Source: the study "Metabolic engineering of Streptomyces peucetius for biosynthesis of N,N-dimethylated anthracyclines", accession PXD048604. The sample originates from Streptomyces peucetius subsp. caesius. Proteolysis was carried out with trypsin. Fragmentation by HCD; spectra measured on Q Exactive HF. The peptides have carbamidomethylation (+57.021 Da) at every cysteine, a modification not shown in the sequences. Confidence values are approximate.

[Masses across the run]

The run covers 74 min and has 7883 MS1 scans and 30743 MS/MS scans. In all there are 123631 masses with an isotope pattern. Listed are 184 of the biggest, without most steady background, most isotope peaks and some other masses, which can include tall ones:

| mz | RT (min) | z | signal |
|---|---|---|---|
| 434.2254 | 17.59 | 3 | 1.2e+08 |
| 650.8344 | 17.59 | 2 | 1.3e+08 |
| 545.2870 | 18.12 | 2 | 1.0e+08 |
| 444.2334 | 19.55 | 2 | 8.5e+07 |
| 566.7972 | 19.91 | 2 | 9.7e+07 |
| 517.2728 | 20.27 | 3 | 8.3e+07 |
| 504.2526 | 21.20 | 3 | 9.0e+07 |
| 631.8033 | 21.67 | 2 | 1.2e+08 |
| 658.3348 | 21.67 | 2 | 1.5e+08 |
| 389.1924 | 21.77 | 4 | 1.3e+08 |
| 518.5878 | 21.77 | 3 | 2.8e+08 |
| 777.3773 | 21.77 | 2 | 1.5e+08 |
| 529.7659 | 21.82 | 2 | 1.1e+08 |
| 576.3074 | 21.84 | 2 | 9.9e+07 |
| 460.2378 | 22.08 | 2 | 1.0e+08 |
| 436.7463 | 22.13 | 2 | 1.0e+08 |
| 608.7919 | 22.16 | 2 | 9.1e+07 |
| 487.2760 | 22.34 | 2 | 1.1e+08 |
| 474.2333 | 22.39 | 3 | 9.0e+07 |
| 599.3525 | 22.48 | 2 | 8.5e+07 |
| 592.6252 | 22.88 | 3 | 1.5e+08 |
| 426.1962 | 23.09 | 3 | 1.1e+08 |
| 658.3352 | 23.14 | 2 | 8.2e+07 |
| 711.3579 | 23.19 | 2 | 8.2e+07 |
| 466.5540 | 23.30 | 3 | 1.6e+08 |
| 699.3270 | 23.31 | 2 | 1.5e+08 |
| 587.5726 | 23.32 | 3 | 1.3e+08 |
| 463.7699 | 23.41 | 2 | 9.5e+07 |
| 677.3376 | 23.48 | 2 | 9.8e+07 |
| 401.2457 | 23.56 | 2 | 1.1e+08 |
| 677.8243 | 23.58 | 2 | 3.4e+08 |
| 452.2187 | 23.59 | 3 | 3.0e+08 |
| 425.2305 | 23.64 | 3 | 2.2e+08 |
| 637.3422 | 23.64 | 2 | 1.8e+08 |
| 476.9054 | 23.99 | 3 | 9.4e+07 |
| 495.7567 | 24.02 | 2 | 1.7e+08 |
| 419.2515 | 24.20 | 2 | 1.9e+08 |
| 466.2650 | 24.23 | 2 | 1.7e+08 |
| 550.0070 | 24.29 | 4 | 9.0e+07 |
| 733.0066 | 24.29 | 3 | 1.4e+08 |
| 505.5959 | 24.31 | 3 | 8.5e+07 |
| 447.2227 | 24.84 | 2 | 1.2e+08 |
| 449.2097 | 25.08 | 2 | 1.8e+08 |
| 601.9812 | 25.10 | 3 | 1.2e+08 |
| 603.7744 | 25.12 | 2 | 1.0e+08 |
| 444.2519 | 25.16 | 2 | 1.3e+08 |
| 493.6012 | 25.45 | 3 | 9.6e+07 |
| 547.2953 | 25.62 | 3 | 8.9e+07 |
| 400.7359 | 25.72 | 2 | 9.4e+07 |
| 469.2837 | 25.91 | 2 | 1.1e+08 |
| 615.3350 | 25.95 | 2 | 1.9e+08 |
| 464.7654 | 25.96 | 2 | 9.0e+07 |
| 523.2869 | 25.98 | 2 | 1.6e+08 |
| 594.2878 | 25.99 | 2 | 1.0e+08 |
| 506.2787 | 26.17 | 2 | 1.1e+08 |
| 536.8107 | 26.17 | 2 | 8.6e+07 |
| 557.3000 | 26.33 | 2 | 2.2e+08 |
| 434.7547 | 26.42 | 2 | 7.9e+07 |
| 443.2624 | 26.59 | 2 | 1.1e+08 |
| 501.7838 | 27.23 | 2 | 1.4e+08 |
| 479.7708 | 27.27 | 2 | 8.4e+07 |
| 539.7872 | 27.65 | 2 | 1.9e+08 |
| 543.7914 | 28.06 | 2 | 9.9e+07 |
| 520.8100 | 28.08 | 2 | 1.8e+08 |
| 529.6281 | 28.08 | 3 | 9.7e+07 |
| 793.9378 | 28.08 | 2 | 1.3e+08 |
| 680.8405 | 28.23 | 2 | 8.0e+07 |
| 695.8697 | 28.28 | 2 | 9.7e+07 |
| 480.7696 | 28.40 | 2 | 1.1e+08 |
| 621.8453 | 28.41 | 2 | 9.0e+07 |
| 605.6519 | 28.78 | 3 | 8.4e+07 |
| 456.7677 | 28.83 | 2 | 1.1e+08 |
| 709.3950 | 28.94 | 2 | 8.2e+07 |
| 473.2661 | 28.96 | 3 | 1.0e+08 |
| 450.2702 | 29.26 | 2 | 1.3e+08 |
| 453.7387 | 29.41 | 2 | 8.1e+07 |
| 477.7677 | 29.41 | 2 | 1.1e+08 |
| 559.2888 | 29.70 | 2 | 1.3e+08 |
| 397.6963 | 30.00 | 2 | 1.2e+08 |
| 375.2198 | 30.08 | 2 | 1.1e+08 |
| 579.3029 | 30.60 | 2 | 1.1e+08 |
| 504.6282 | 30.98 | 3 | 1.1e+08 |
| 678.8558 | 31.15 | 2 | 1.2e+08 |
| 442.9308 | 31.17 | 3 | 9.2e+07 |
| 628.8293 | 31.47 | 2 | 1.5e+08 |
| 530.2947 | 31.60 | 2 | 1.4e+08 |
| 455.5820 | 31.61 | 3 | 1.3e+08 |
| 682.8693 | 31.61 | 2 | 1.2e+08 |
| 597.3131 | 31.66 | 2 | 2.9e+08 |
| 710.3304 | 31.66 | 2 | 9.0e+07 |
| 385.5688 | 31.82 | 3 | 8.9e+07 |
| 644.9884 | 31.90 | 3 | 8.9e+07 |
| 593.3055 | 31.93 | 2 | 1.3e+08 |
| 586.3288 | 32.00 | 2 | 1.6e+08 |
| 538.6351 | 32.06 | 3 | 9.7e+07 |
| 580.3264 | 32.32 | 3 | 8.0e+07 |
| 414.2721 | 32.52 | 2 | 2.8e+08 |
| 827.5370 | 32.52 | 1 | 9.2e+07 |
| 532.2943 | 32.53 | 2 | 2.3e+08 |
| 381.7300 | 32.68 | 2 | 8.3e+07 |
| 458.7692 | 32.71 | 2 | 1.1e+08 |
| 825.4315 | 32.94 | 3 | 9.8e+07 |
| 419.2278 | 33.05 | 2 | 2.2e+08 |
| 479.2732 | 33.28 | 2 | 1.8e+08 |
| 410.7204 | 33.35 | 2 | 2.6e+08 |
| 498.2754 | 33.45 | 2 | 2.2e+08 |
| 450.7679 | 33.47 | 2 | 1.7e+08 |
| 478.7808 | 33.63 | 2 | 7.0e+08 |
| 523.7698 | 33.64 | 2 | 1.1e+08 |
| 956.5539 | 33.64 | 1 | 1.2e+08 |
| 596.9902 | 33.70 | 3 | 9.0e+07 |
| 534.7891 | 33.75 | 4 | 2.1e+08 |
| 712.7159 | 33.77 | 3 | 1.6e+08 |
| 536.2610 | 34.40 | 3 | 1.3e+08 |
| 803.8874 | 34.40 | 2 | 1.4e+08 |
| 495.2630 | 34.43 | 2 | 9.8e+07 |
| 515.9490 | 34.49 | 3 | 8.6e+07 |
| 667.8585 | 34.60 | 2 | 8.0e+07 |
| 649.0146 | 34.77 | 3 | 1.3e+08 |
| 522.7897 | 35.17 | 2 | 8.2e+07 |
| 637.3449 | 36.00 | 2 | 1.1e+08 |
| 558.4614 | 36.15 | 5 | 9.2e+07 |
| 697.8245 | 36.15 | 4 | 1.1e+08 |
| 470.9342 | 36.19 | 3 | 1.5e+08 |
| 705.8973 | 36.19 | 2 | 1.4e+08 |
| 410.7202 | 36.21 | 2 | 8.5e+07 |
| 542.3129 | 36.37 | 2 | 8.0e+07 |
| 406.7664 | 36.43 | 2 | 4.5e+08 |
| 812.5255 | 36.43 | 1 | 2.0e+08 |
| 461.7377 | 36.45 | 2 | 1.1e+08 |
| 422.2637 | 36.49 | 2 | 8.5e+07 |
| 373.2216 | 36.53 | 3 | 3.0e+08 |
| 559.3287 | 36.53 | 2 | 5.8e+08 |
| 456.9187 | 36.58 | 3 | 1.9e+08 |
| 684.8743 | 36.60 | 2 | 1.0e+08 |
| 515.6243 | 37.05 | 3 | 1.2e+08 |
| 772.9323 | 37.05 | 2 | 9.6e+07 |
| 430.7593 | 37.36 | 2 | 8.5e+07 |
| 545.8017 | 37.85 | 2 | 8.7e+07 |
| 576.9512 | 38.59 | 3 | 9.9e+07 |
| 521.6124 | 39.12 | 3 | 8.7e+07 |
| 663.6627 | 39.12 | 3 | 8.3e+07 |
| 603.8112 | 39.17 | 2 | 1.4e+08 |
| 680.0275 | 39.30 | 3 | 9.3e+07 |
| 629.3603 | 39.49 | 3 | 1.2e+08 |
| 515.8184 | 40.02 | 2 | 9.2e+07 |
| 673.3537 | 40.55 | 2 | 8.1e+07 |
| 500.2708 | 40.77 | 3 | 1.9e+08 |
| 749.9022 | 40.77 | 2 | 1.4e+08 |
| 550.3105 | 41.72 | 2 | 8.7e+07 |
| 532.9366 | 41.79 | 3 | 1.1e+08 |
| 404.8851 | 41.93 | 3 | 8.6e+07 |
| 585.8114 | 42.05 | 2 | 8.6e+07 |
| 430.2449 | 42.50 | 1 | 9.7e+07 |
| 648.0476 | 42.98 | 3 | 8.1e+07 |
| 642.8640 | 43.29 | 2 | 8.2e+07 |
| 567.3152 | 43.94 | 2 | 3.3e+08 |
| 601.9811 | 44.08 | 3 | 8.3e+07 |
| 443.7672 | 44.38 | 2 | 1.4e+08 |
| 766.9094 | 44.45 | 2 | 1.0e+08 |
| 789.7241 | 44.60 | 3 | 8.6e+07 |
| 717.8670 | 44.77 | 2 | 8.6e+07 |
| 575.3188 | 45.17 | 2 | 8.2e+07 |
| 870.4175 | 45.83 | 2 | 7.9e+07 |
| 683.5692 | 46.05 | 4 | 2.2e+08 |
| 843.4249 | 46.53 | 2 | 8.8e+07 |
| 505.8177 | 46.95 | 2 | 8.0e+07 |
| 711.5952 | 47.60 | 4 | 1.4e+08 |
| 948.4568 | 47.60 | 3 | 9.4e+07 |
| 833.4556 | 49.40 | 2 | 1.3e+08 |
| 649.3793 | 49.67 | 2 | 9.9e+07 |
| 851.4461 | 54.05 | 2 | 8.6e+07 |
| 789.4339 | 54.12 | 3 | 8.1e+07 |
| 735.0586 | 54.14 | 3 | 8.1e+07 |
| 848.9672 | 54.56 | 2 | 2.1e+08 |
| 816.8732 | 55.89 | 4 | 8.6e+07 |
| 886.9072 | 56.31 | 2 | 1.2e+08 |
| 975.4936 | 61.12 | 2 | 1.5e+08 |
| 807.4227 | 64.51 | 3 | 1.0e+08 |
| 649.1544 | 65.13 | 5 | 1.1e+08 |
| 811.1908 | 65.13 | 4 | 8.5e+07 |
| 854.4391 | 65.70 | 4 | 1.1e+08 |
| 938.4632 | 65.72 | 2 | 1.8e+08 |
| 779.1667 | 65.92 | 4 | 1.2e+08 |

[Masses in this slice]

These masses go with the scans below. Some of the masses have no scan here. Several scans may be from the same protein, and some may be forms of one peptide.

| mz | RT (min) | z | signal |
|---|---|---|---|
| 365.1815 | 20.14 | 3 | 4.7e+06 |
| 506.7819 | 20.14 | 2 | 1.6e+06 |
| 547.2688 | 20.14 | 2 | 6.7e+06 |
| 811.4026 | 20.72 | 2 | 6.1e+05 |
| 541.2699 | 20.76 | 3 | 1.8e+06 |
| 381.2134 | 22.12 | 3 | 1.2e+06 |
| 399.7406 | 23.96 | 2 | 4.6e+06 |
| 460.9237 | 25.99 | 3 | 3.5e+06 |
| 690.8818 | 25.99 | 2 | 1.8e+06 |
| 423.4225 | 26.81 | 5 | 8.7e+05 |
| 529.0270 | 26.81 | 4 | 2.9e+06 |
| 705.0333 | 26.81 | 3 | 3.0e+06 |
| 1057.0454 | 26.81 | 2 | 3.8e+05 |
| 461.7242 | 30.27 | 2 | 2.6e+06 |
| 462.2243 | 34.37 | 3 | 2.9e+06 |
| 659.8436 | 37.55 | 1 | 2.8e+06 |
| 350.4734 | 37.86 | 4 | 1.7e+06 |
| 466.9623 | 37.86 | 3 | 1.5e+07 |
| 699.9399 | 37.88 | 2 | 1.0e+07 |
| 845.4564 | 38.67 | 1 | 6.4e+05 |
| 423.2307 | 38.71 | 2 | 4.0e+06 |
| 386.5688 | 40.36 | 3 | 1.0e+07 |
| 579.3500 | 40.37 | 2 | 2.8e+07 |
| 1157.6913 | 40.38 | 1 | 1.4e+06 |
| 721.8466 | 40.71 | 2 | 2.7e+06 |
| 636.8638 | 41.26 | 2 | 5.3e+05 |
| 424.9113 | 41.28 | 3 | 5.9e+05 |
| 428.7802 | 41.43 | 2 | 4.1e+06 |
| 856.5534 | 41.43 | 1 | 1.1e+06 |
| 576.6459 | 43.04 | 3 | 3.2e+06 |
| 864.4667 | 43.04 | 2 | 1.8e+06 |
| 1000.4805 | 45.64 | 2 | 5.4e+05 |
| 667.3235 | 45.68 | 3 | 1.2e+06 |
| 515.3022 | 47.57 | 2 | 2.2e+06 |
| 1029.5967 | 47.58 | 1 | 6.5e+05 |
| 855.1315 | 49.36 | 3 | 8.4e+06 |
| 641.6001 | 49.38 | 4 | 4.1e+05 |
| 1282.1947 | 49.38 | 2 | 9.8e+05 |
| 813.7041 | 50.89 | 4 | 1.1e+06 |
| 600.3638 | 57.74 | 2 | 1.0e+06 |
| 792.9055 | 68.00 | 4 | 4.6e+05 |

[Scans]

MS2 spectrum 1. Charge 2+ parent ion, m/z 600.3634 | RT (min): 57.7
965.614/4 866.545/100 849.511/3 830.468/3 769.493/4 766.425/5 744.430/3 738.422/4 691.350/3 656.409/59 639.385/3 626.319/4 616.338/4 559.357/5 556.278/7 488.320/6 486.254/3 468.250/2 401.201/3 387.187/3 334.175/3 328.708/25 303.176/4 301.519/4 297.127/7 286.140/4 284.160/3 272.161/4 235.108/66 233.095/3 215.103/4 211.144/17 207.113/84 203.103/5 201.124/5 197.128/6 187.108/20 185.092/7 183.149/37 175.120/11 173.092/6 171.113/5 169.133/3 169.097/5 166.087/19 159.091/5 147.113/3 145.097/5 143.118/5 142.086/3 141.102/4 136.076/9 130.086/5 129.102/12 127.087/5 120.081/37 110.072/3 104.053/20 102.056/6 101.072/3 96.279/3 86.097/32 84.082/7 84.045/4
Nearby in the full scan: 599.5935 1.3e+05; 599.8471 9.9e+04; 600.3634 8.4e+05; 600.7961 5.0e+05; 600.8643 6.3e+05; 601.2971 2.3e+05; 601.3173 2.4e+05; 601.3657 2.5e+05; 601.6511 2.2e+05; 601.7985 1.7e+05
Interpretation: SFVPLPATVLR (confident, 99%)
Peaks accounted for: imm L/I (86.10), imm F (120.08), internal PA-CO (141.10), internal AT-CO (145.10), internal PA (169.10), internal VP-CO (169.13), internal AT (173.09), y1 (175.12), internal PL-CO (183.15), internal VP (197.13), internal TV (201.12), a2 (207.11), internal PL (211.14), b2 (235.11), internal ATV (272.16), y6++ (328.71), b3 (334.18), y4 (488.32), y5 (559.36), y6-NH3 (639.39), y6 (656.41), y7 (769.49), y8 (866.55), y9 (965.61)

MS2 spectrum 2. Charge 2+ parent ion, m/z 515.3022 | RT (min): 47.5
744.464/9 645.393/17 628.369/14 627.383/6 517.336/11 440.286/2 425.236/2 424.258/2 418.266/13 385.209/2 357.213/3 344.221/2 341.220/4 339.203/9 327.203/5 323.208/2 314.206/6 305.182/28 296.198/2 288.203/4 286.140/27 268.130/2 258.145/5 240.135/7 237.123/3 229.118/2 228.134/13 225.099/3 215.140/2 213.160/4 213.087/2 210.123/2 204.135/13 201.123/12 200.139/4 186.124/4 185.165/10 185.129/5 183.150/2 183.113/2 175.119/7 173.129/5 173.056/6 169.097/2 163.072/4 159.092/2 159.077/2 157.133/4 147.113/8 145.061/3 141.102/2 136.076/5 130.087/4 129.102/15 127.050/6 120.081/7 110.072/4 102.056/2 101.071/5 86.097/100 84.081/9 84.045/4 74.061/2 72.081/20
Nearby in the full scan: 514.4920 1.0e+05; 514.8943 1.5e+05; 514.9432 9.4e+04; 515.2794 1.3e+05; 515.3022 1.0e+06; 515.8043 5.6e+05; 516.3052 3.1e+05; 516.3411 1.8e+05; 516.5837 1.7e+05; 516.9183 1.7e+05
Interpretation: GDLVQVITGK (confident, 99%)
Peaks accounted for: imm V (72.08), imm T (74.06), imm Q-NH3 (84.05), imm K-NH3 (84.08), imm L/I (86.10), imm Q (101.07), y1-H2O (129.10), y1-NH3 (130.09), a2 (145.06), y1 (147.11), internal TG (159.08), b2 (173.06), internal LV-CO (185.17), y2-H2O (186.12), internal VQ-CO (200.14), internal DL-CO (201.12), y2 (204.14), internal LV (213.16), internal IT (215.14), internal VQ (228.13), internal DL (229.12), a3 (258.15), b3-H2O (268.13), b3 (286.14), internal VIT-H2O (296.20), y3 (305.18), internal VIT (314.21), internal VQV (327.20), internal LVQ (341.22), a4 (357.21), b4 (385.21), y4 (418.27), internal LVQV (440.29), y5 (517.34), y6-H2O (627.38), y6-NH3 (628.37), y6 (645.39), y7 (744.46)

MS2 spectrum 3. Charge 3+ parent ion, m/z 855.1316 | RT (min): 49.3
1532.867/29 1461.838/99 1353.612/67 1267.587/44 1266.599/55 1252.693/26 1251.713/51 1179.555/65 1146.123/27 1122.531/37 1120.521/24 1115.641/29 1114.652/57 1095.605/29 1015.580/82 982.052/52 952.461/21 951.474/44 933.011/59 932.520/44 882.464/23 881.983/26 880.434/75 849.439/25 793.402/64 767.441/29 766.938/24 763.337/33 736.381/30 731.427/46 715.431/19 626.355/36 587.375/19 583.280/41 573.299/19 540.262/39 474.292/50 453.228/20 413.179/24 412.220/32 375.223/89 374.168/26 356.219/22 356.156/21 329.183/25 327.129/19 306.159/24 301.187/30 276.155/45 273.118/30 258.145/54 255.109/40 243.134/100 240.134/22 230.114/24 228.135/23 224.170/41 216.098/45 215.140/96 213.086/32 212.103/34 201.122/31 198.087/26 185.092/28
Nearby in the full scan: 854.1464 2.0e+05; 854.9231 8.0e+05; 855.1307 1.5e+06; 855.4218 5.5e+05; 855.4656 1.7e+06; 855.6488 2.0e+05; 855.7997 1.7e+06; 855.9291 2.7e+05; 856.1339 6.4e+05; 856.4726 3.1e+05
Interpretation: GSQTGGIVTTEAPIHVSNVQLVVEK (confident, 99%)
Peaks accounted for: internal SQ-H2O (198.09), internal VT (201.12), internal QT-H2O (212.10), internal SQ (216.10), internal VQ (228.14), internal QT (230.11), b3-H2O (255.11), y2-H2O (258.15), b3 (273.12), y2 (276.16), internal TGGI (329.18), b4-H2O (356.16), b4 (374.17), y3 (375.22), b5-H2O (413.18), y4 (474.29), b7-H2O (583.28), y5 (587.38), y11++ (626.36), y6 (715.43), y13++ (731.43), y14++ (766.94), y14++ iso1 (767.44), p-NH3+++ (849.44), y16++ (881.98), y17++ (932.52), y18++ (982.05), y9 (1015.58), y21++ (1095.61), y10 (1114.65), y22++ (1146.12), y11 (1251.71), y13 (1461.84), y14 (1532.87)

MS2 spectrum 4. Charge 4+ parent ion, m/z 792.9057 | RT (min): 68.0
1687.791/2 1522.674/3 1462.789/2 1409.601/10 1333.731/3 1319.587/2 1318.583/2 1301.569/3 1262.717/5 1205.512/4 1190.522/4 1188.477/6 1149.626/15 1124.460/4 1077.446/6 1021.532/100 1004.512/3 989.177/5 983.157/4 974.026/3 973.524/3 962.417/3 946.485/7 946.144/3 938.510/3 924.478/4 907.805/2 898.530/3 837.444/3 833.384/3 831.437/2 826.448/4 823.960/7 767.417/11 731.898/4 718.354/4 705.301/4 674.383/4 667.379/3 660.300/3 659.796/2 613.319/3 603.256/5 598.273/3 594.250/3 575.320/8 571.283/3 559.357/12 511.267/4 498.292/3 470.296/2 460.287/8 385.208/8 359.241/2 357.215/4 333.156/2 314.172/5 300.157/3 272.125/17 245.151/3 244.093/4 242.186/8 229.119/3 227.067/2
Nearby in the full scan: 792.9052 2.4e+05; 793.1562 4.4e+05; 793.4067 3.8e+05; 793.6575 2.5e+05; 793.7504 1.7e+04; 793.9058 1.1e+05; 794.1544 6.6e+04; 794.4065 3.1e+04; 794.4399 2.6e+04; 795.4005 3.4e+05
Interpretation: unidentified

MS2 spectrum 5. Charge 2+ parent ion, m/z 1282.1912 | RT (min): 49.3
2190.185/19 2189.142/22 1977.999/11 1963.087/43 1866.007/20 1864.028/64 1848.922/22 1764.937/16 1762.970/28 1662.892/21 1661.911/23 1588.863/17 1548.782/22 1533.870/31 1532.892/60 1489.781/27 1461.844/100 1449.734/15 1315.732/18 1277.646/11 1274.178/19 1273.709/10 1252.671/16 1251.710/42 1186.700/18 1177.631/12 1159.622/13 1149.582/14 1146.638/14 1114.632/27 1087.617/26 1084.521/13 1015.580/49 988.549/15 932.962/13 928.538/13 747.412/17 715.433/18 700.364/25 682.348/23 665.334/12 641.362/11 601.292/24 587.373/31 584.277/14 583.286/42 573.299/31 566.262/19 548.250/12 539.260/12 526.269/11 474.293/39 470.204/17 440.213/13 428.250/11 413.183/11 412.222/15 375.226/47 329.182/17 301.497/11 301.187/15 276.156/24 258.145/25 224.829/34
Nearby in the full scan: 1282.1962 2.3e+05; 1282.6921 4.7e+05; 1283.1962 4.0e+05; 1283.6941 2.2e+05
The same neutral mass as scan 3, at another charge and at about the same time. Shared peaks include that scan's y4, y5, y6, y9, y10, y11, y13 and y14.
Interpretation: GSQTGGIVTTEAPIHVSNVQLVVEK (confident, 99%)
Peaks accounted for: y2-H2O (258.15), y2 (276.16), internal TGGI (329.18), y3 (375.23), b5-H2O (413.18), b6-H2O (470.20), y4 (474.29), a7 (573.30), b7-H2O (583.29), b7-NH3 (584.28), y5 (587.37), b7 (601.29), b8-H2O (682.35), b8 (700.36), y6 (715.43), y8 (928.54), y9 (1015.58), b12-H2O (1084.52), y10 (1114.63), y11 (1251.71), b15 (1449.73), y13 (1461.84), y14 (1532.89), b16 (1548.78), y15 (1661.91), y16 (1762.97), b19 (1848.92), y17 (1864.03), y18 (1963.09), b22 (2189.14), y21 (2190.19)

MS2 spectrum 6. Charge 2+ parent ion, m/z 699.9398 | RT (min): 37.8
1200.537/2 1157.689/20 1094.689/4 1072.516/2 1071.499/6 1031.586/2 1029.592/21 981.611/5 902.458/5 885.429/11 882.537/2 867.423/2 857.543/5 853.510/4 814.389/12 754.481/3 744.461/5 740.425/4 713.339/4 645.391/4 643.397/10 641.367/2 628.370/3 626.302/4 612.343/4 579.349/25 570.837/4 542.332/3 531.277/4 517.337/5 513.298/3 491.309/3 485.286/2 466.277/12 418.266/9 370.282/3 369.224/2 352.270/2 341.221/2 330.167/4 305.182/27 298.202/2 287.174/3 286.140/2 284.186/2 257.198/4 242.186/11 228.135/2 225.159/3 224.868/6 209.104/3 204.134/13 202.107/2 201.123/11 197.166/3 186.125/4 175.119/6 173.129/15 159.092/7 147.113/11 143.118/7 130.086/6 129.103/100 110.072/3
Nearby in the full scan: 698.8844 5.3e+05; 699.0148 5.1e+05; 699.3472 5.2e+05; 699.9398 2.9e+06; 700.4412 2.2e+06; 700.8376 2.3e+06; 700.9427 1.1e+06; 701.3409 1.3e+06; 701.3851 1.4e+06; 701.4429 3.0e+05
Compared with scan 2, the neutral mass is about 369.28 Da heavier. Shared peaks include scan 2's y1, y2, y3, y4, y5, y6 and y7. Shifted by that mass: scan 2's b2 to 542.33 (b5 here), b4 to 754.48 (b7 here).
Interpretation: IKKGDLVQVITGK (confident, 99%)
Peaks accounted for: y1-H2O (129.10), y1-NH3 (130.09), y1 (147.11), y2-H2O (186.13), y2 (204.13), b2-NH3 (225.16), internal VQ (228.14), b2 (242.19), internal KK (257.20), internal GDL (286.14), y3-H2O (287.17), y3 (305.18), internal LVQ (341.22), b3-H2O (352.27), b3 (370.28), y4 (418.27), b9++ (491.31), y5 (517.34), b5 (542.33), y11-NH3++ (570.84), y11++ (579.35), y6-NH3 (628.37), y12++ (643.40), y6 (645.39), y7 (744.46), b7 (754.48), y8 (857.54), b8 (882.54), b9 (981.61), y10 (1029.59), b10 (1094.69), y11 (1157.69)
Looks chimeric with: SLEWATSCPPPR [z=2] - y1 (175.12), b2 (201.12), b3 (330.17), y3 (369.22), y4 (466.28), y6 (713.34), y7 (814.39), y8 (885.43), y9 (1071.50)

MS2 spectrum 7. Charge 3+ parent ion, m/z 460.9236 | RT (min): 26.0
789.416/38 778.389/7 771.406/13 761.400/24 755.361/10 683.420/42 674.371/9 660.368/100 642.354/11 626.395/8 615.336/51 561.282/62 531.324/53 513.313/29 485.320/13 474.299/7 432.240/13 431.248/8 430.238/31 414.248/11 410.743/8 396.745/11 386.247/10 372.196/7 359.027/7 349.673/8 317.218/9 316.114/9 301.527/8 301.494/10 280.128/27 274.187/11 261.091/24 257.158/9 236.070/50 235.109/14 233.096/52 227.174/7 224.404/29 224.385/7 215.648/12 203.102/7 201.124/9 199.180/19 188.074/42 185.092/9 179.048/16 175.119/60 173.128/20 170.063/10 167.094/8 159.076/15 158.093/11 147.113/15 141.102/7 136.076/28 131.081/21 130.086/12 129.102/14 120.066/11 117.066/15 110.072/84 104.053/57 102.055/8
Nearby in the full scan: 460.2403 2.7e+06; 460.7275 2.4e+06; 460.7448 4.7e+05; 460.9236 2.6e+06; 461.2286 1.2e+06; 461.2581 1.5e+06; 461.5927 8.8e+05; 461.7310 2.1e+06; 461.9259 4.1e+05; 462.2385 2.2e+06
Interpretation: RTGVVIGHMGPTR (confident, 99%)
Peaks accounted for: imm M (104.05), imm H (110.07), b3++ (158.09), y1 (175.12), b5++ (257.16), y6++ (349.67), b8++ (410.74), b4 (414.25), y4 (430.24), a5 (485.32), b5 (513.31), y5 (561.28), b6 (626.40), b7 (683.42), y7 (755.36)

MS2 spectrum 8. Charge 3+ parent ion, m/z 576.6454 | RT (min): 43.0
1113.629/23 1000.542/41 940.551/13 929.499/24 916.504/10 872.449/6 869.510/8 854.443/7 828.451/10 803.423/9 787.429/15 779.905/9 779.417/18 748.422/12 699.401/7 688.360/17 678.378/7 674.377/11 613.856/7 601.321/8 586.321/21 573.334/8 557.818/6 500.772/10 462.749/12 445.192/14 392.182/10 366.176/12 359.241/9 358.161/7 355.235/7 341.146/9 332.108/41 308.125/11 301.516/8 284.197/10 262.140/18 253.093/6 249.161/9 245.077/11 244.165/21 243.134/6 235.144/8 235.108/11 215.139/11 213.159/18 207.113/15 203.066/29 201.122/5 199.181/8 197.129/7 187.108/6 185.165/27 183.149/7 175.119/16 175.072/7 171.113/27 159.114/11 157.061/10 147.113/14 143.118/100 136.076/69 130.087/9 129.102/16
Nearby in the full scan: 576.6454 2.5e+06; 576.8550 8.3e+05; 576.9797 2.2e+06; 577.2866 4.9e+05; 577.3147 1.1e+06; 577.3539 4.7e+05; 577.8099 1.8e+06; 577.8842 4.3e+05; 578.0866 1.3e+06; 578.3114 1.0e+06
Interpretation: AVSDELLATARPIEDK (confident, 99%)
Peaks accounted for: y1-H2O (129.10), y1-NH3 (130.09), a2 (143.12), y1 (147.11), b2 (171.11), y2 (262.14), internal SDE (332.11), internal DEL (358.16), internal SDEL (445.19), y9++ (500.77), y5 (601.32), y11++ (613.86), y12++ (678.38), y14++ (779.42), y7 (828.45), y8 (929.50), y9 (1000.54), y10 (1113.63)

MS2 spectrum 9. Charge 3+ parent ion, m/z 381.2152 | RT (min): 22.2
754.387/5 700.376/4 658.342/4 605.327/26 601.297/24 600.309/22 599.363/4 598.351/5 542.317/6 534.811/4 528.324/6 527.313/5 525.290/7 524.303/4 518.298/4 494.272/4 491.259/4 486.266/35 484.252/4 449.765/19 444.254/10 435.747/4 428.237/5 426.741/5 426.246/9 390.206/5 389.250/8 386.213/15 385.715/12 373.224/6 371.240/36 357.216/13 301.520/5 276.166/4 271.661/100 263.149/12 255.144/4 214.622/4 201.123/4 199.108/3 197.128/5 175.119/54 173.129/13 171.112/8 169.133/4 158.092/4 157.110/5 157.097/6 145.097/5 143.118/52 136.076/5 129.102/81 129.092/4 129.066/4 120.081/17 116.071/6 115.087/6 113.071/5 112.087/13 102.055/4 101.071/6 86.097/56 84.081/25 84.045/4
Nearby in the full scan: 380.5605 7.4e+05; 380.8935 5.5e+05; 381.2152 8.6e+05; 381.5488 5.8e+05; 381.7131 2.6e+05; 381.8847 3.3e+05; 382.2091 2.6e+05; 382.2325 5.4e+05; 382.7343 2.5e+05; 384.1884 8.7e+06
Interpretation: AVTVERDPVR (confident, 98%)
Peaks accounted for: imm E-H2O (84.05), imm E (102.06), imm R-NH3 (112.09), a2 (143.12), y1-H2O (157.11), y1-NH3 (158.09), b2 (171.11), y1 (175.12), y3 (371.24), y6++ (386.21), y7-H2O++ (426.74), y7++ (435.75), y4 (486.27), b7-NH3 (754.39)

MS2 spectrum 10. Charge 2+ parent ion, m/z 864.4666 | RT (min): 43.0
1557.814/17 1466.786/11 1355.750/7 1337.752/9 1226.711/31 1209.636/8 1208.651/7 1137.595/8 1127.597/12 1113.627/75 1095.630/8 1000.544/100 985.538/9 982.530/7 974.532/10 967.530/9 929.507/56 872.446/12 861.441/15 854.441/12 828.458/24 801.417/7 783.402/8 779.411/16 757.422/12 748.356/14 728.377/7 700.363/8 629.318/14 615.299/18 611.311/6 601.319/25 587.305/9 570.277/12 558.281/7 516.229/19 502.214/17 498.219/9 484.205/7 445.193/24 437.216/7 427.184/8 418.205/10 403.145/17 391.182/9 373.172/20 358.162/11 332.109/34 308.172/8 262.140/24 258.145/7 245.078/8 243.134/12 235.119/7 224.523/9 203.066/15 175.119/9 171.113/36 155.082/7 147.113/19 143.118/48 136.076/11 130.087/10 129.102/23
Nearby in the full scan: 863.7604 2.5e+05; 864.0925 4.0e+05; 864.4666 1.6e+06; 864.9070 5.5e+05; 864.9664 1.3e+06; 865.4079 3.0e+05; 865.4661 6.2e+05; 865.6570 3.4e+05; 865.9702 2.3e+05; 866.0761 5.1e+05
Same neutral mass as scan 8, at another charge and at about the same time. Recurring here: scan 8's y1, y2, y5, y7, y8, y9, y10 and y14++.
Interpretation: AVSDELLATARPIEDK (confident, 99%)
Peaks accounted for: y1-H2O (129.10), y1-NH3 (130.09), a2 (143.12), y1 (147.11), b2 (171.11), internal SD (203.07), internal EL (243.13), internal DE (245.08), b3 (258.15), y2 (262.14), internal SDE (332.11), internal DEL (358.16), b4 (373.17), y3 (391.18), internal SDEL (445.19), b5-H2O (484.21), b5 (502.21), a6 (587.31), y5 (601.32), b6 (615.30), b7 (728.38), y6 (757.42), y14++ (779.41), y7 (828.46), y8 (929.51), y9-H2O (982.53), y9 (1000.54), y10 (1113.63), b11 (1127.60), y11 (1226.71), b13 (1337.75), y12 (1355.75), b14 (1466.79), y14 (1557.81)

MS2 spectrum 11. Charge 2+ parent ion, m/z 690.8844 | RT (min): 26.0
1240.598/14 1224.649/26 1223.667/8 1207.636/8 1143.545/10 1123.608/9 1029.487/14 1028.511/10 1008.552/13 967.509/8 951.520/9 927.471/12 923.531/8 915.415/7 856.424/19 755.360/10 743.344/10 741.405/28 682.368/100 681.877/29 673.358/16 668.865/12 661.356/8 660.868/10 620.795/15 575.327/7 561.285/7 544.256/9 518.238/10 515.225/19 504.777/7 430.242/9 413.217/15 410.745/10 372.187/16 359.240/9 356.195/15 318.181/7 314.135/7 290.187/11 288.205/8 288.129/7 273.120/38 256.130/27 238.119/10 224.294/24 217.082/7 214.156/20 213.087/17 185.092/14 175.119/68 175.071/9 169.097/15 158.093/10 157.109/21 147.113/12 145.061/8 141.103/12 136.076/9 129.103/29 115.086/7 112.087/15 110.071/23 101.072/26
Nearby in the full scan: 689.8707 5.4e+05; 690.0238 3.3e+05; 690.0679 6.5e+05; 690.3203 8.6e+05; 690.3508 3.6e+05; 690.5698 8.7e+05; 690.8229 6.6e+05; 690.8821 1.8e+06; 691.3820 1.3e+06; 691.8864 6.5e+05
Same neutral mass as scan 7, at another charge and at about the same time. Recurring here: scan 7's b8++, y1, y4, y5 and y7.
Interpretation: RTGVVIGHMGPTR (confident, 99%)
Peaks accounted for: imm H (110.07), imm R-NH3 (112.09), y1-H2O (157.11), y1-NH3 (158.09), y1 (175.12), internal GPT-H2O (238.12), internal GPT (256.13), y3-NH3 (356.20), b8++ (410.75), y4-NH3 (413.22), y4 (430.24), b10++ (504.78), y5-NH3 (544.26), y5 (561.29), p-H2O++ (681.88), p-NH3++ (682.37), y7 (755.36), a9 (923.53), b9 (951.52), y9 (967.51), b10 (1008.55), y11 (1123.61), y12-NH3 (1207.64), y12 (1224.65)

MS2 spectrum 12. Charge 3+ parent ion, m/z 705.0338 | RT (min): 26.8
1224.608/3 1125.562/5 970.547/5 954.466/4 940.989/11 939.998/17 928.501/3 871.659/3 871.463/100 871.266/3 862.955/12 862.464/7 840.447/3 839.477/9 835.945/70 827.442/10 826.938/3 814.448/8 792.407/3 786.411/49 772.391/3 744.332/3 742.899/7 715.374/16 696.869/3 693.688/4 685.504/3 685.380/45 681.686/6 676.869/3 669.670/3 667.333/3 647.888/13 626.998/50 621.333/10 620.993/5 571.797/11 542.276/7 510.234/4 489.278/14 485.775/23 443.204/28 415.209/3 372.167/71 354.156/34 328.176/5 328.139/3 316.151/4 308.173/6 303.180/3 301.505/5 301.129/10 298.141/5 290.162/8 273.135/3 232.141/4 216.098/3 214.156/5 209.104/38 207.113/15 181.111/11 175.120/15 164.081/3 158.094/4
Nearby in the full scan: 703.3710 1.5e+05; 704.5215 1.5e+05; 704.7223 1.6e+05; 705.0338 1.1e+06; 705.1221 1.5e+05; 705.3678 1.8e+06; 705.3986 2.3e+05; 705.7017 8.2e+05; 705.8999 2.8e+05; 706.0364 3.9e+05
Interpretation: AYHAVSDKVGDRVPESVAGR (confident, 99%)
Peaks accounted for: y1-NH3 (158.09), y1 (175.12), internal HA-CO (181.11), a2 (207.11), internal HA (209.10), y2 (232.14), internal YH-CO (273.14), internal ESV-H2O (298.14), internal YH (301.13), y3 (303.18), internal HAV (308.17), internal ESV (316.15), b3-H2O (354.16), b3 (372.17), a4 (415.21), b4 (443.20), y9++ (485.78), y5 (489.28), b5 (542.28), y11++ (571.80), y12++ (621.33), y18+++ (627.00), y13-NH3++ (676.87), y13++ (685.38), y7 (715.37), y14++ (742.90), b7 (744.33), y15++ (786.41), y8 (814.45), y16-H2O++ (826.94), y16-NH3++ (827.44), y16++ (835.95), y17-H2O++ (862.46), y17-NH3++ (862.96), y17++ (871.46), y18++ (940.00), b9-NH3 (954.47), y9 (970.55), y11-NH3 (1125.56)

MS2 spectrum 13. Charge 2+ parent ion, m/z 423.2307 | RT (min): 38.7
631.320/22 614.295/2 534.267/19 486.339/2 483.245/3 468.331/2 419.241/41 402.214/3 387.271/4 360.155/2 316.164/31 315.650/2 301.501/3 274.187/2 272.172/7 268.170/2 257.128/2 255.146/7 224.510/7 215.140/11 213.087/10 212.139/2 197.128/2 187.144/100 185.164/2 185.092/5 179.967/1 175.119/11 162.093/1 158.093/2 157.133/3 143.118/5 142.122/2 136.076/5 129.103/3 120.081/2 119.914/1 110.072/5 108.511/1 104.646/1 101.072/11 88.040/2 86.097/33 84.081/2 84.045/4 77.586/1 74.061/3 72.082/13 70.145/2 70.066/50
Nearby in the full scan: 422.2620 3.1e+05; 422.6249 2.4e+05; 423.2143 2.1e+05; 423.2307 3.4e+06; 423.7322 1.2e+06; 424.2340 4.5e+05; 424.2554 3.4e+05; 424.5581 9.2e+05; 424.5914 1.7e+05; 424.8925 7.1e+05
Interpretation: TLPDFPR (confident, 99%)
Peaks accounted for: imm P (70.07), a1 (74.06), imm L/I (86.10), imm D (88.04), imm F (120.08), y1-NH3 (158.09), y1 (175.12), internal PD-CO (185.09), a2 (187.14), b2-H2O (197.13), internal PD (213.09), b2 (215.14), y2-NH3 (255.15), y2 (272.17), y5++ (316.16), internal PDF (360.16), y3-NH3 (402.21), y3 (419.24), y4 (534.27), y5-NH3 (614.30), y5 (631.32)

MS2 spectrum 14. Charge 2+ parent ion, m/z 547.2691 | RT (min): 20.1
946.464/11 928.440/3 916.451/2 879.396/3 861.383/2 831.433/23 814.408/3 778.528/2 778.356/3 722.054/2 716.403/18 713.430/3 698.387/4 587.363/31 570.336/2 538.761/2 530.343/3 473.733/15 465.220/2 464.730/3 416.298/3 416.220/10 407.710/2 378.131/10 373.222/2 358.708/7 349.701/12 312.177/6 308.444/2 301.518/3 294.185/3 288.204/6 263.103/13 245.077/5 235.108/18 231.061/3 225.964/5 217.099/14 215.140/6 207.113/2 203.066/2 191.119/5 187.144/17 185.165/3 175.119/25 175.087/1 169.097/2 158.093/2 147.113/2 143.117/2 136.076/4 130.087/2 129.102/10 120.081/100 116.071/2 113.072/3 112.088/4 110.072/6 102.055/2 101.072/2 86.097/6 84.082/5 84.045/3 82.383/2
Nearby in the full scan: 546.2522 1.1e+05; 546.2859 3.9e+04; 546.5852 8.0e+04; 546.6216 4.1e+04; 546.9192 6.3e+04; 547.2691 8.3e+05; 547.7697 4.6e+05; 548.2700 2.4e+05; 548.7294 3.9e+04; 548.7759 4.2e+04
Interpretation: FDDEGNKIR (confident, 99%)
Peaks accounted for: imm E-H2O (84.05), imm K-NH3 (84.08), imm L/I (86.10), imm E (102.06), imm R-NH3 (112.09), imm F (120.08), y1-NH3 (158.09), y1 (175.12), internal DD-CO (203.07), internal DD (231.06), a2 (235.11), internal DE (245.08), b2 (263.10), y2 (288.20), y5++ (294.19), y6-H2O++ (349.70), y6++ (358.71), b3 (378.13), y7-NH3++ (407.71), y7++ (416.22), y3 (416.30), y8-H2O++ (464.73), y8-NH3++ (465.22), y8++ (473.73), y4 (530.34), p-NH3++ (538.76), y5-NH3 (570.34), y5 (587.36), y6 (716.40), y7-NH3 (814.41), y7 (831.43), y8-H2O (928.44), y8 (946.46)

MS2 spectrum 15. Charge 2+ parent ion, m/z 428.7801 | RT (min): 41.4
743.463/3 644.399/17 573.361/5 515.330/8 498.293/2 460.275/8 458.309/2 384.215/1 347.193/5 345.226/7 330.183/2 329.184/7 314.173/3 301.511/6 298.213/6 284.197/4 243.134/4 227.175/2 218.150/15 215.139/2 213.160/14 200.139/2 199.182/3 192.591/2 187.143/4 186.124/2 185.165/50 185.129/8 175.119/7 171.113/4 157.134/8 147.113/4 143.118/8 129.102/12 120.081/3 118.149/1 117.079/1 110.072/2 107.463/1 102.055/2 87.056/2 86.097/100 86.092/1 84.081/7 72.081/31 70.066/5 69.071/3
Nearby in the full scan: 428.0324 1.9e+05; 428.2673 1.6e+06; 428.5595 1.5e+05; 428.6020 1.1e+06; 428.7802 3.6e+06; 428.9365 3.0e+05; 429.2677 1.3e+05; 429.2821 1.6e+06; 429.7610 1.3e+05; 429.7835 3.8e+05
Interpretation: IVALLEAK (probable, 95%)
Peaks accounted for: imm V (72.08), imm K-NH3 (84.08), imm L/I (86.10), imm E (102.06), y1-H2O (129.10), internal VA-CO (143.12), y1 (147.11), internal AL-CO (157.13), internal VA (171.11), internal AL (185.13), a2 (185.17), internal LL-CO (199.18), y2-H2O (200.14), b2 (213.16), internal LE-CO (215.14), y2 (218.15), internal LL (227.18), internal LE (243.13), b3 (284.20), internal ALL (298.21), internal LEA (314.17), y3-H2O (329.18), y3 (347.19), y4 (460.28), y5 (573.36), y6 (644.40), y7 (743.46)

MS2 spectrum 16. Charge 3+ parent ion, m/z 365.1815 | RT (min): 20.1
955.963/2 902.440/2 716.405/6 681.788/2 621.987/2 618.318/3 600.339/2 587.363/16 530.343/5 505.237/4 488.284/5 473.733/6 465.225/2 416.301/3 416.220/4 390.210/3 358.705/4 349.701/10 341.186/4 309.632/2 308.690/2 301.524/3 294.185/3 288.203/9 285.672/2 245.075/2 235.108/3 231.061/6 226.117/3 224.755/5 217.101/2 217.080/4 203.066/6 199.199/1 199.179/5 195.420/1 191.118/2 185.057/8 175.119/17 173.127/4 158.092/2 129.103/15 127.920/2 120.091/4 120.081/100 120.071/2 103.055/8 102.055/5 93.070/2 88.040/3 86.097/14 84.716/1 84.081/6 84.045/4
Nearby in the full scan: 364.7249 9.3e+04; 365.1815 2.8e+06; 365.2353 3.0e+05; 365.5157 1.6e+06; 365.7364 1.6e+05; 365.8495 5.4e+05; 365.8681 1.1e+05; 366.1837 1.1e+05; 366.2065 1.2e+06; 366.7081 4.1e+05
Same neutral mass as scan 14, in a different charge state and at about the same time. The peaks in common include scan 14's y3, y4, y5, y5++, y6, y6++, y7++ and y8++.
Interpretation: FDDEGNKIR (confident, 99%)
Peaks accounted for: imm E-H2O (84.05), imm K-NH3 (84.08), imm L/I (86.10), imm D (88.04), imm E (102.06), imm F (120.08), y1-NH3 (158.09), y1 (175.12), internal DD-CO (203.07), internal DD (231.06), a2 (235.11), internal DE (245.08), y5-NH3++ (285.67), y2 (288.20), y5++ (294.19), y6-H2O++ (349.70), y6++ (358.71), y7++ (416.22), y3 (416.30), y8-NH3++ (465.23), y8++ (473.73), y4 (530.34), y5 (587.36), y6 (716.41)

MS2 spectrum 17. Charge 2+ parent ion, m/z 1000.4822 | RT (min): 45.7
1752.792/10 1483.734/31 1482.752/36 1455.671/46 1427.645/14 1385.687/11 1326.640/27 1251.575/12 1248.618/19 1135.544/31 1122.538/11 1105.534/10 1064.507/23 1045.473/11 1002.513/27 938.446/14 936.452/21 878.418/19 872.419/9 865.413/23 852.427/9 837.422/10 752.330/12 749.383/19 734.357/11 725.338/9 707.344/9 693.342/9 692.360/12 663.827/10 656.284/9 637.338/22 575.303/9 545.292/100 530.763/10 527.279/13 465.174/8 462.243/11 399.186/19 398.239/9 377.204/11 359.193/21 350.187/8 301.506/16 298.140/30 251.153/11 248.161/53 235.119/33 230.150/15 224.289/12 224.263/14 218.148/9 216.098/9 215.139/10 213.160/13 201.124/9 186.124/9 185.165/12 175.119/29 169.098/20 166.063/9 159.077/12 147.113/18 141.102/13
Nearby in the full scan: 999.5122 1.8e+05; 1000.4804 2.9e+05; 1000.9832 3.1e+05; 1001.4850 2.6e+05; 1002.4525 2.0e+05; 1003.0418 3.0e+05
Interpretation: SAGNTSPHLAWEGFPAETK (confident, 99%)
Peaks accounted for: internal PA-CO (141.10), y1 (147.11), b2 (159.08), internal PA (169.10), b3 (216.10), y2-H2O (230.15), internal PH (235.12), y2 (248.16), internal HL (251.15), internal PAE (298.14), y3-H2O (359.19), y3 (377.20), internal PAET (399.19), y5-H2O (527.28), y5 (545.29), y6 (692.36), y12++ (693.34), internal PHLAWE (734.36), y7 (749.38), b8 (752.33), a9 (837.42), b9 (865.41), y8 (878.42), b10 (936.45), y9 (1064.51), b11 (1122.54), y10 (1135.54), y11 (1248.62), b12 (1251.58), y12 (1385.69), b14 (1455.67), y13 (1482.75), b17 (1752.79)

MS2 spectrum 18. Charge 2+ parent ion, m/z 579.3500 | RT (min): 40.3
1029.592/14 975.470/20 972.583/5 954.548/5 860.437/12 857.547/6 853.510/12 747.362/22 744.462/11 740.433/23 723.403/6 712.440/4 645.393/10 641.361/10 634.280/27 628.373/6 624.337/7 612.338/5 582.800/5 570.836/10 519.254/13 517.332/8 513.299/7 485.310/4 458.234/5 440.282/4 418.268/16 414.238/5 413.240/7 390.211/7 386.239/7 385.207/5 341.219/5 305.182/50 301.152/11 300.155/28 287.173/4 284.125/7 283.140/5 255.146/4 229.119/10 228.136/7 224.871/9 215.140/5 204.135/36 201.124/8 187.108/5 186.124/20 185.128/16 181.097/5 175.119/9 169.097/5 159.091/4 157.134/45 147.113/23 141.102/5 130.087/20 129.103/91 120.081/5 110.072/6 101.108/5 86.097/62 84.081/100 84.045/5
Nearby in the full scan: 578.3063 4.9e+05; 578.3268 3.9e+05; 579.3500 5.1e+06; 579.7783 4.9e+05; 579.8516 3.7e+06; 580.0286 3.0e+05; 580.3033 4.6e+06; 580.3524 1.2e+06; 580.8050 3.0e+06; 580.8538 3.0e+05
Relative to scan 2, this peptide measures about 128.10 Da heavier. Shared peaks include that scan's y1, y2, y3, y4, y5, y6 and y7. Moved by the same mass: scan 2's b2 to 301.15 (b3 here), b3 to 414.24 (b4 here), b4 to 513.30 (b5 here).
Interpretation: KGDLVQVITGK (confident, 99%)
Peaks accounted for: imm Q-NH3 (84.05), imm K-NH3 (84.08), imm L/I (86.10), a1 (101.11), y1-H2O (129.10), y1-NH3 (130.09), y1 (147.11), b2-NH3 (169.10), b2 (186.12), y2-NH3 (187.11), internal DL-CO (201.12), y2 (204.14), internal IT (215.14), internal VQ (228.14), internal DL (229.12), b3-H2O (283.14), b3-NH3 (284.13), y3-H2O (287.17), b3 (301.15), y3 (305.18), internal LVQ (341.22), internal GDLV (385.21), a4 (386.24), b4 (414.24), y4 (418.27), a5 (485.31), b5 (513.30), y5 (517.33), p-NH3++ (570.84), b6-NH3 (624.34), y6-NH3 (628.37), b6 (641.36), y6 (645.39), a7 (712.44), b7-NH3 (723.40), b7 (740.43), y7 (744.46), b8 (853.51), y8 (857.55), b9 (954.55), y9 (972.58), y10 (1029.59)
Looks chimeric with: AIDLIDEAGSR [z=2] - y1 (175.12), b2 (185.13), b3 (300.16), y4 (390.21), b4 (413.24), y5 (519.25), y6 (634.28), y7 (747.36), y9 (975.47)

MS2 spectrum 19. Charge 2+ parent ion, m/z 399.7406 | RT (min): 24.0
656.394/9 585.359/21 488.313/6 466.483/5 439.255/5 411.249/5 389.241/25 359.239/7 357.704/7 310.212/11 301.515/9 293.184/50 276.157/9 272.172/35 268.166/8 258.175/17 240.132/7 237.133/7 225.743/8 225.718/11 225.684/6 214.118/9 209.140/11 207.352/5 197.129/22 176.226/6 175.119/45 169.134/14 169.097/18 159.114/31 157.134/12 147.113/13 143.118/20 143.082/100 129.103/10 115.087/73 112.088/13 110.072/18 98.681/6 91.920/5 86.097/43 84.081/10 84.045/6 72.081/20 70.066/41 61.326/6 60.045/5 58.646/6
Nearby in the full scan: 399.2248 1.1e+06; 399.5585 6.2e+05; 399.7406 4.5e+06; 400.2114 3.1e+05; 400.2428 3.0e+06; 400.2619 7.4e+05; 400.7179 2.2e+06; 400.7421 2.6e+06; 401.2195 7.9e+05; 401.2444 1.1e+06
Interpretation: AAAPVLEK (confident, 99%)
Peaks accounted for: imm P (70.07), imm V (72.08), imm E-H2O (84.05), imm K-NH3 (84.08), imm L/I (86.10), a2 (115.09), y1-H2O (129.10), b2 (143.08), y1 (147.11), internal AP (169.10), internal PV-CO (169.13), internal PV (197.13), b3 (214.12), internal AAP (240.13), internal APV (268.17), y2 (276.16), y5++ (293.18), internal PVL (310.21), y3 (389.24), internal PVLE (439.26), y4 (488.31), y5 (585.36), y6 (656.39)

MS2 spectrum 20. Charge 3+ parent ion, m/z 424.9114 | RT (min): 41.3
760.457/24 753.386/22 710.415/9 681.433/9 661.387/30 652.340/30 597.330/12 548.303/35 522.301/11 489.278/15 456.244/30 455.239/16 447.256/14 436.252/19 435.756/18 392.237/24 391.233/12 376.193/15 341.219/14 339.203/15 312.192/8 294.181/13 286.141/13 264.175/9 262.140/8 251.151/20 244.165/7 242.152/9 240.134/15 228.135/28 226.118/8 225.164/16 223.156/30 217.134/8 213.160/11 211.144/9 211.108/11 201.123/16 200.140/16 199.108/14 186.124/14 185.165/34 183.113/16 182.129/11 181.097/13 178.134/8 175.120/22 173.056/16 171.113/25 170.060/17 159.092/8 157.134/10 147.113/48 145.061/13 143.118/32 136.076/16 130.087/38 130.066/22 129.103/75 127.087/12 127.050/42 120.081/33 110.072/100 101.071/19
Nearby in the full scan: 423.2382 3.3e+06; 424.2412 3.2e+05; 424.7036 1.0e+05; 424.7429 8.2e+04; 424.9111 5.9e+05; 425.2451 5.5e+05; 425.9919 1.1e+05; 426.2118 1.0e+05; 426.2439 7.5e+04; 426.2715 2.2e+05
Against scan 2, the neutral mass is about 243.12 Da heavier. Shared peaks include that scan's b2, b3 and y1. Shifted by that mass: that scan's y2 to 447.26 (y4 here), y3 to 548.30 (y5 here), y4 to 661.39 (y6 here), y5 to 760.46 (y7 here).
Interpretation: GDLVQVITGKDK (confident, 99%)
Peaks accounted for: imm Q (101.07), y1-H2O (129.10), y1-NH3 (130.09), a2 (145.06), y1 (147.11), b2 (173.06), y2 (262.14), b3 (286.14), internal LVQ (341.22), y8-H2O++ (435.76), y8-NH3++ (436.25), y4 (447.26), internal DLVQ (456.24), y5 (548.30), y6 (661.39), y7 (760.46)

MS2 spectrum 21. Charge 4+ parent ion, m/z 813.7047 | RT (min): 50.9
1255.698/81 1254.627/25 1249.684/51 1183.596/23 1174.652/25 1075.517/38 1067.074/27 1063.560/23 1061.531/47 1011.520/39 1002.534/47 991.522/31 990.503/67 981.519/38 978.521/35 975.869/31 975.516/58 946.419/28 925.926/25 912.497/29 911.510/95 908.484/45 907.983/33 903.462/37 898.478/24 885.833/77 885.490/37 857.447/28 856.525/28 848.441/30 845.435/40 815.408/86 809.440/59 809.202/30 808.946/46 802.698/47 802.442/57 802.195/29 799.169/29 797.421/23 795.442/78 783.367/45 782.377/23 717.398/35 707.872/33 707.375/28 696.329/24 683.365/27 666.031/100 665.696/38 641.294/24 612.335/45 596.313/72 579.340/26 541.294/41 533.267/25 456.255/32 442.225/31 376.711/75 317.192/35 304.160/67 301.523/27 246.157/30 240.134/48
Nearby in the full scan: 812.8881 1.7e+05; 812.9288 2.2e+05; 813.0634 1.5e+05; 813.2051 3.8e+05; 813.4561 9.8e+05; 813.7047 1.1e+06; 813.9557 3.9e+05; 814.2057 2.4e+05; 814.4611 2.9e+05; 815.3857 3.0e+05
Interpretation: GRIPGDRPAVVAVFTTSGGRPLTVIATNEAAR as its M+2 isotope (probable, 90%)
Peaks accounted for: y2 (246.16), y3 (317.19), b7++ (376.71), b6 (596.31), b20+++ (665.70), b20+++ iso1 (666.03), b24+++ (802.44), p-NH3++++ (808.95), p-NH3++++ iso1 (809.20), y8 (845.44), y26+++ (885.49), b9-NH3 (903.46), y18++ (907.98), y18++ iso1 (908.48), b29+++ (978.52), y19++ (981.52), b10-NH3 (1002.53), y25++ (1249.68), y12 (1255.70)

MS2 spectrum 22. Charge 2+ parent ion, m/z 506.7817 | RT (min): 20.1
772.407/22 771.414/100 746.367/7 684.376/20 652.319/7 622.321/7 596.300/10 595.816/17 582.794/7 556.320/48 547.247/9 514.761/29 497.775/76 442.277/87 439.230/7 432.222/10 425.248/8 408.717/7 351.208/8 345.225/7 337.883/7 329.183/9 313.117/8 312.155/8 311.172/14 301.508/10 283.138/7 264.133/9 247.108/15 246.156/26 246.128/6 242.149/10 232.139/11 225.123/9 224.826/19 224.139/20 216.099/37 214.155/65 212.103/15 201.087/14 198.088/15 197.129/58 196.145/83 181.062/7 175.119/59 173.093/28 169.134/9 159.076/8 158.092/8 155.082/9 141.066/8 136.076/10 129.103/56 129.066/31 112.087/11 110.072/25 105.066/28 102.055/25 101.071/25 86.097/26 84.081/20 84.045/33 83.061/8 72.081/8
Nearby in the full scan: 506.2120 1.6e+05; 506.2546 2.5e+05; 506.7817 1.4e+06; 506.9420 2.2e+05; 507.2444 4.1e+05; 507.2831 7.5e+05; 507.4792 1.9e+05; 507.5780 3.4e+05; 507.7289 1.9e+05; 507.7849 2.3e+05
Interpretation: QISQNPAVR (confident, 99%)
Peaks accounted for: imm V (72.08), imm Q-NH3 (84.05), imm L/I (86.10), a1 (101.07), imm R-NH3 (112.09), y1-NH3 (158.09), y1 (175.12), internal SQ-H2O (198.09), internal NP (212.10), a2 (214.16), internal SQ (216.10), b2-H2O (224.14), b2-NH3 (225.12), b2 (242.15), internal NPA (283.14), b3-H2O (311.17), b3-NH3 (312.16), b3 (329.18), y3 (345.23), y4-NH3 (425.25), b4-H2O (439.23), y4 (442.28), p-H2O++ (497.78), y5 (556.32), y6 (684.38), y7 (771.41)

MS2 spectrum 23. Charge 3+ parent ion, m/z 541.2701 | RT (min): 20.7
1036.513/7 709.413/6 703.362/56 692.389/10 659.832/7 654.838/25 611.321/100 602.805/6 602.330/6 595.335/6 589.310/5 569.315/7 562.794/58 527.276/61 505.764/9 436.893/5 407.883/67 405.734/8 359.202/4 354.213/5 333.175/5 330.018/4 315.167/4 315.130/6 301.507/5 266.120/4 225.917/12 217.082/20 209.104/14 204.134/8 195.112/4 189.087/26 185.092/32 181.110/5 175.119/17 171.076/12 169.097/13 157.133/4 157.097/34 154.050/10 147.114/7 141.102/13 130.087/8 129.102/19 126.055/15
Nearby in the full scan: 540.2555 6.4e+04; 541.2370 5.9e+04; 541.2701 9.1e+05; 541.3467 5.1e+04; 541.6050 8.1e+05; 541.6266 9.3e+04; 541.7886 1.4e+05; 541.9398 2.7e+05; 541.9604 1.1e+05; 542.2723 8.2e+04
Interpretation: SEPSPAGGETPPRPSR (confident, 99%)
Peaks accounted for: internal PA-CO (141.10), internal PS-CO (157.10), internal PA (169.10), y1 (175.12), internal PS (185.09), a2 (189.09), internal PP (195.11), b2 (217.08), internal AGGE (315.13), y3 (359.20), y7++ (405.73), y13+++ (436.89), y10++ (527.28), y11++ (562.79), y5-NH3 (595.34), y12-NH3++ (602.81), y12++ (611.32), y13++ (654.84), y6-NH3 (692.39), y14++ (703.36), y6 (709.41), y10-NH3 (1036.51)

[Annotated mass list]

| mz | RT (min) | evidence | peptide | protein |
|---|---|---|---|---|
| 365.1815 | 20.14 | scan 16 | FDDEGNKIR | rplX |
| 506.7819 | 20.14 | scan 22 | QISQNPAVR | YtxH domain-containing protein (A0ABY6I4S4) |
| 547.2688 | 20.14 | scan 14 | FDDEGNKIR | rplX |
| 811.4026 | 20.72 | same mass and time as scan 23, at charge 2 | SEPSPAGGETPPRPSR | - |
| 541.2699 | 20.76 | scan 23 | SEPSPAGGETPPRPSR | - |
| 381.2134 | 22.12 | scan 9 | AVTVERDPVR | - |
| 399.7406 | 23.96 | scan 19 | AAAPVLEK | MarR family transcriptional regulator (A0ABY6I7X9) |
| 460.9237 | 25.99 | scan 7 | RTGVVIGHMGPTR | - |
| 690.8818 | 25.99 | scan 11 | RTGVVIGHMGPTR | - |
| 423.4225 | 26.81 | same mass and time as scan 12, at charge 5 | AYHAVSDKVGDRVPESVAGR | YtxH domain-containing protein (A0ABY6I4S4) |
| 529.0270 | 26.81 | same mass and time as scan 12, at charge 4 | AYHAVSDKVGDRVPESVAGR | YtxH domain-containing protein (A0ABY6I4S4) |
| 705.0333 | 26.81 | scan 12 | AYHAVSDKVGDRVPESVAGR | YtxH domain-containing protein (A0ABY6I4S4) |
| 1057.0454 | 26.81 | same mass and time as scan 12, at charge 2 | AYHAVSDKVGDRVPESVAGR | YtxH domain-containing protein (A0ABY6I4S4) |
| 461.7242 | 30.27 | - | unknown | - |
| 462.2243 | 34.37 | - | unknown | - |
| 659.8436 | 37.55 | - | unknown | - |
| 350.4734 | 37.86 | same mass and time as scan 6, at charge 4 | IKKGDLVQVITGK | rplX |
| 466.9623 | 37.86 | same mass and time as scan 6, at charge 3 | IKKGDLVQVITGK | rplX |
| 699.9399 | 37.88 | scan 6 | IKKGDLVQVITGK | rplX |
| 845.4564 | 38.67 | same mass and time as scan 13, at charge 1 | TLPDFPR | - |
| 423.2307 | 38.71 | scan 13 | TLPDFPR | - |
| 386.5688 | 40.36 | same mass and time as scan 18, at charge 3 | KGDLVQVITGK | rplX |
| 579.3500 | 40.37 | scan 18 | KGDLVQVITGK | rplX |
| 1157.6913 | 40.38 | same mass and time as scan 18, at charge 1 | KGDLVQVITGK | rplX |
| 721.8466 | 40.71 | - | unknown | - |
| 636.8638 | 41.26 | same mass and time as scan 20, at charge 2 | GDLVQVITGKDK | rplX |
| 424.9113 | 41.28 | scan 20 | GDLVQVITGKDK | rplX |
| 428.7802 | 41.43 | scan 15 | IVALLEAK | MarR family transcriptional regulator (A0ABY6I7X9) |
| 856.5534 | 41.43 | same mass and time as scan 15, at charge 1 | IVALLEAK | MarR family transcriptional regulator (A0ABY6I7X9) |
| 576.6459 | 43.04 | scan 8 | AVSDELLATARPIEDK | - |
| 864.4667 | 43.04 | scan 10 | AVSDELLATARPIEDK | - |
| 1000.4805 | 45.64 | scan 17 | SAGNTSPHLAWEGFPAETK | - |
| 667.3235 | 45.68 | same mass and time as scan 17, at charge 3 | SAGNTSPHLAWEGFPAETK | - |
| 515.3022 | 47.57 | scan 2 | GDLVQVITGK | rplX |
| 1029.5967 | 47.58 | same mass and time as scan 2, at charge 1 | GDLVQVITGK | rplX |
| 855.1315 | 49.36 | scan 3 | GSQTGGIVTTEAPIHVSNVQLVVEK | rplX |
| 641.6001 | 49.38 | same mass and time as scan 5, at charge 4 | GSQTGGIVTTEAPIHVSNVQLVVEK | rplX |
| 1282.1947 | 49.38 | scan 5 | GSQTGGIVTTEAPIHVSNVQLVVEK | rplX |
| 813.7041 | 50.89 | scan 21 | GRIPGDRPAVVAVFTTSGGRPLTVIATNEAAR as its M+2 isotope | - |
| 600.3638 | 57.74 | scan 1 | SFVPLPATVLR | - |
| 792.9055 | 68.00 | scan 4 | unknown | - |

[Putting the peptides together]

- Scans 2, 3, 5, 6, 14, 16, 18 and 20: 6 peptides of Large ribosomal subunit protein uL24 (rplX, A0ABY6IDG6). These scans cover residues 3-17, 53-77 and 90-98 of its 107 residues.
- Scans 12 and 22: 2 peptides of YtxH domain-containing protein (OGH68_11180, A0ABY6I4S4). These scans cover residues 35-43 and 60-79 of its 99 residues.
- Scans 15 and 19: 2 peptides of MarR family transcriptional regulator (OGH68_16050, A0ABY6I7X9). These scans cover residues 75-82 and 137-144 of its 149 residues.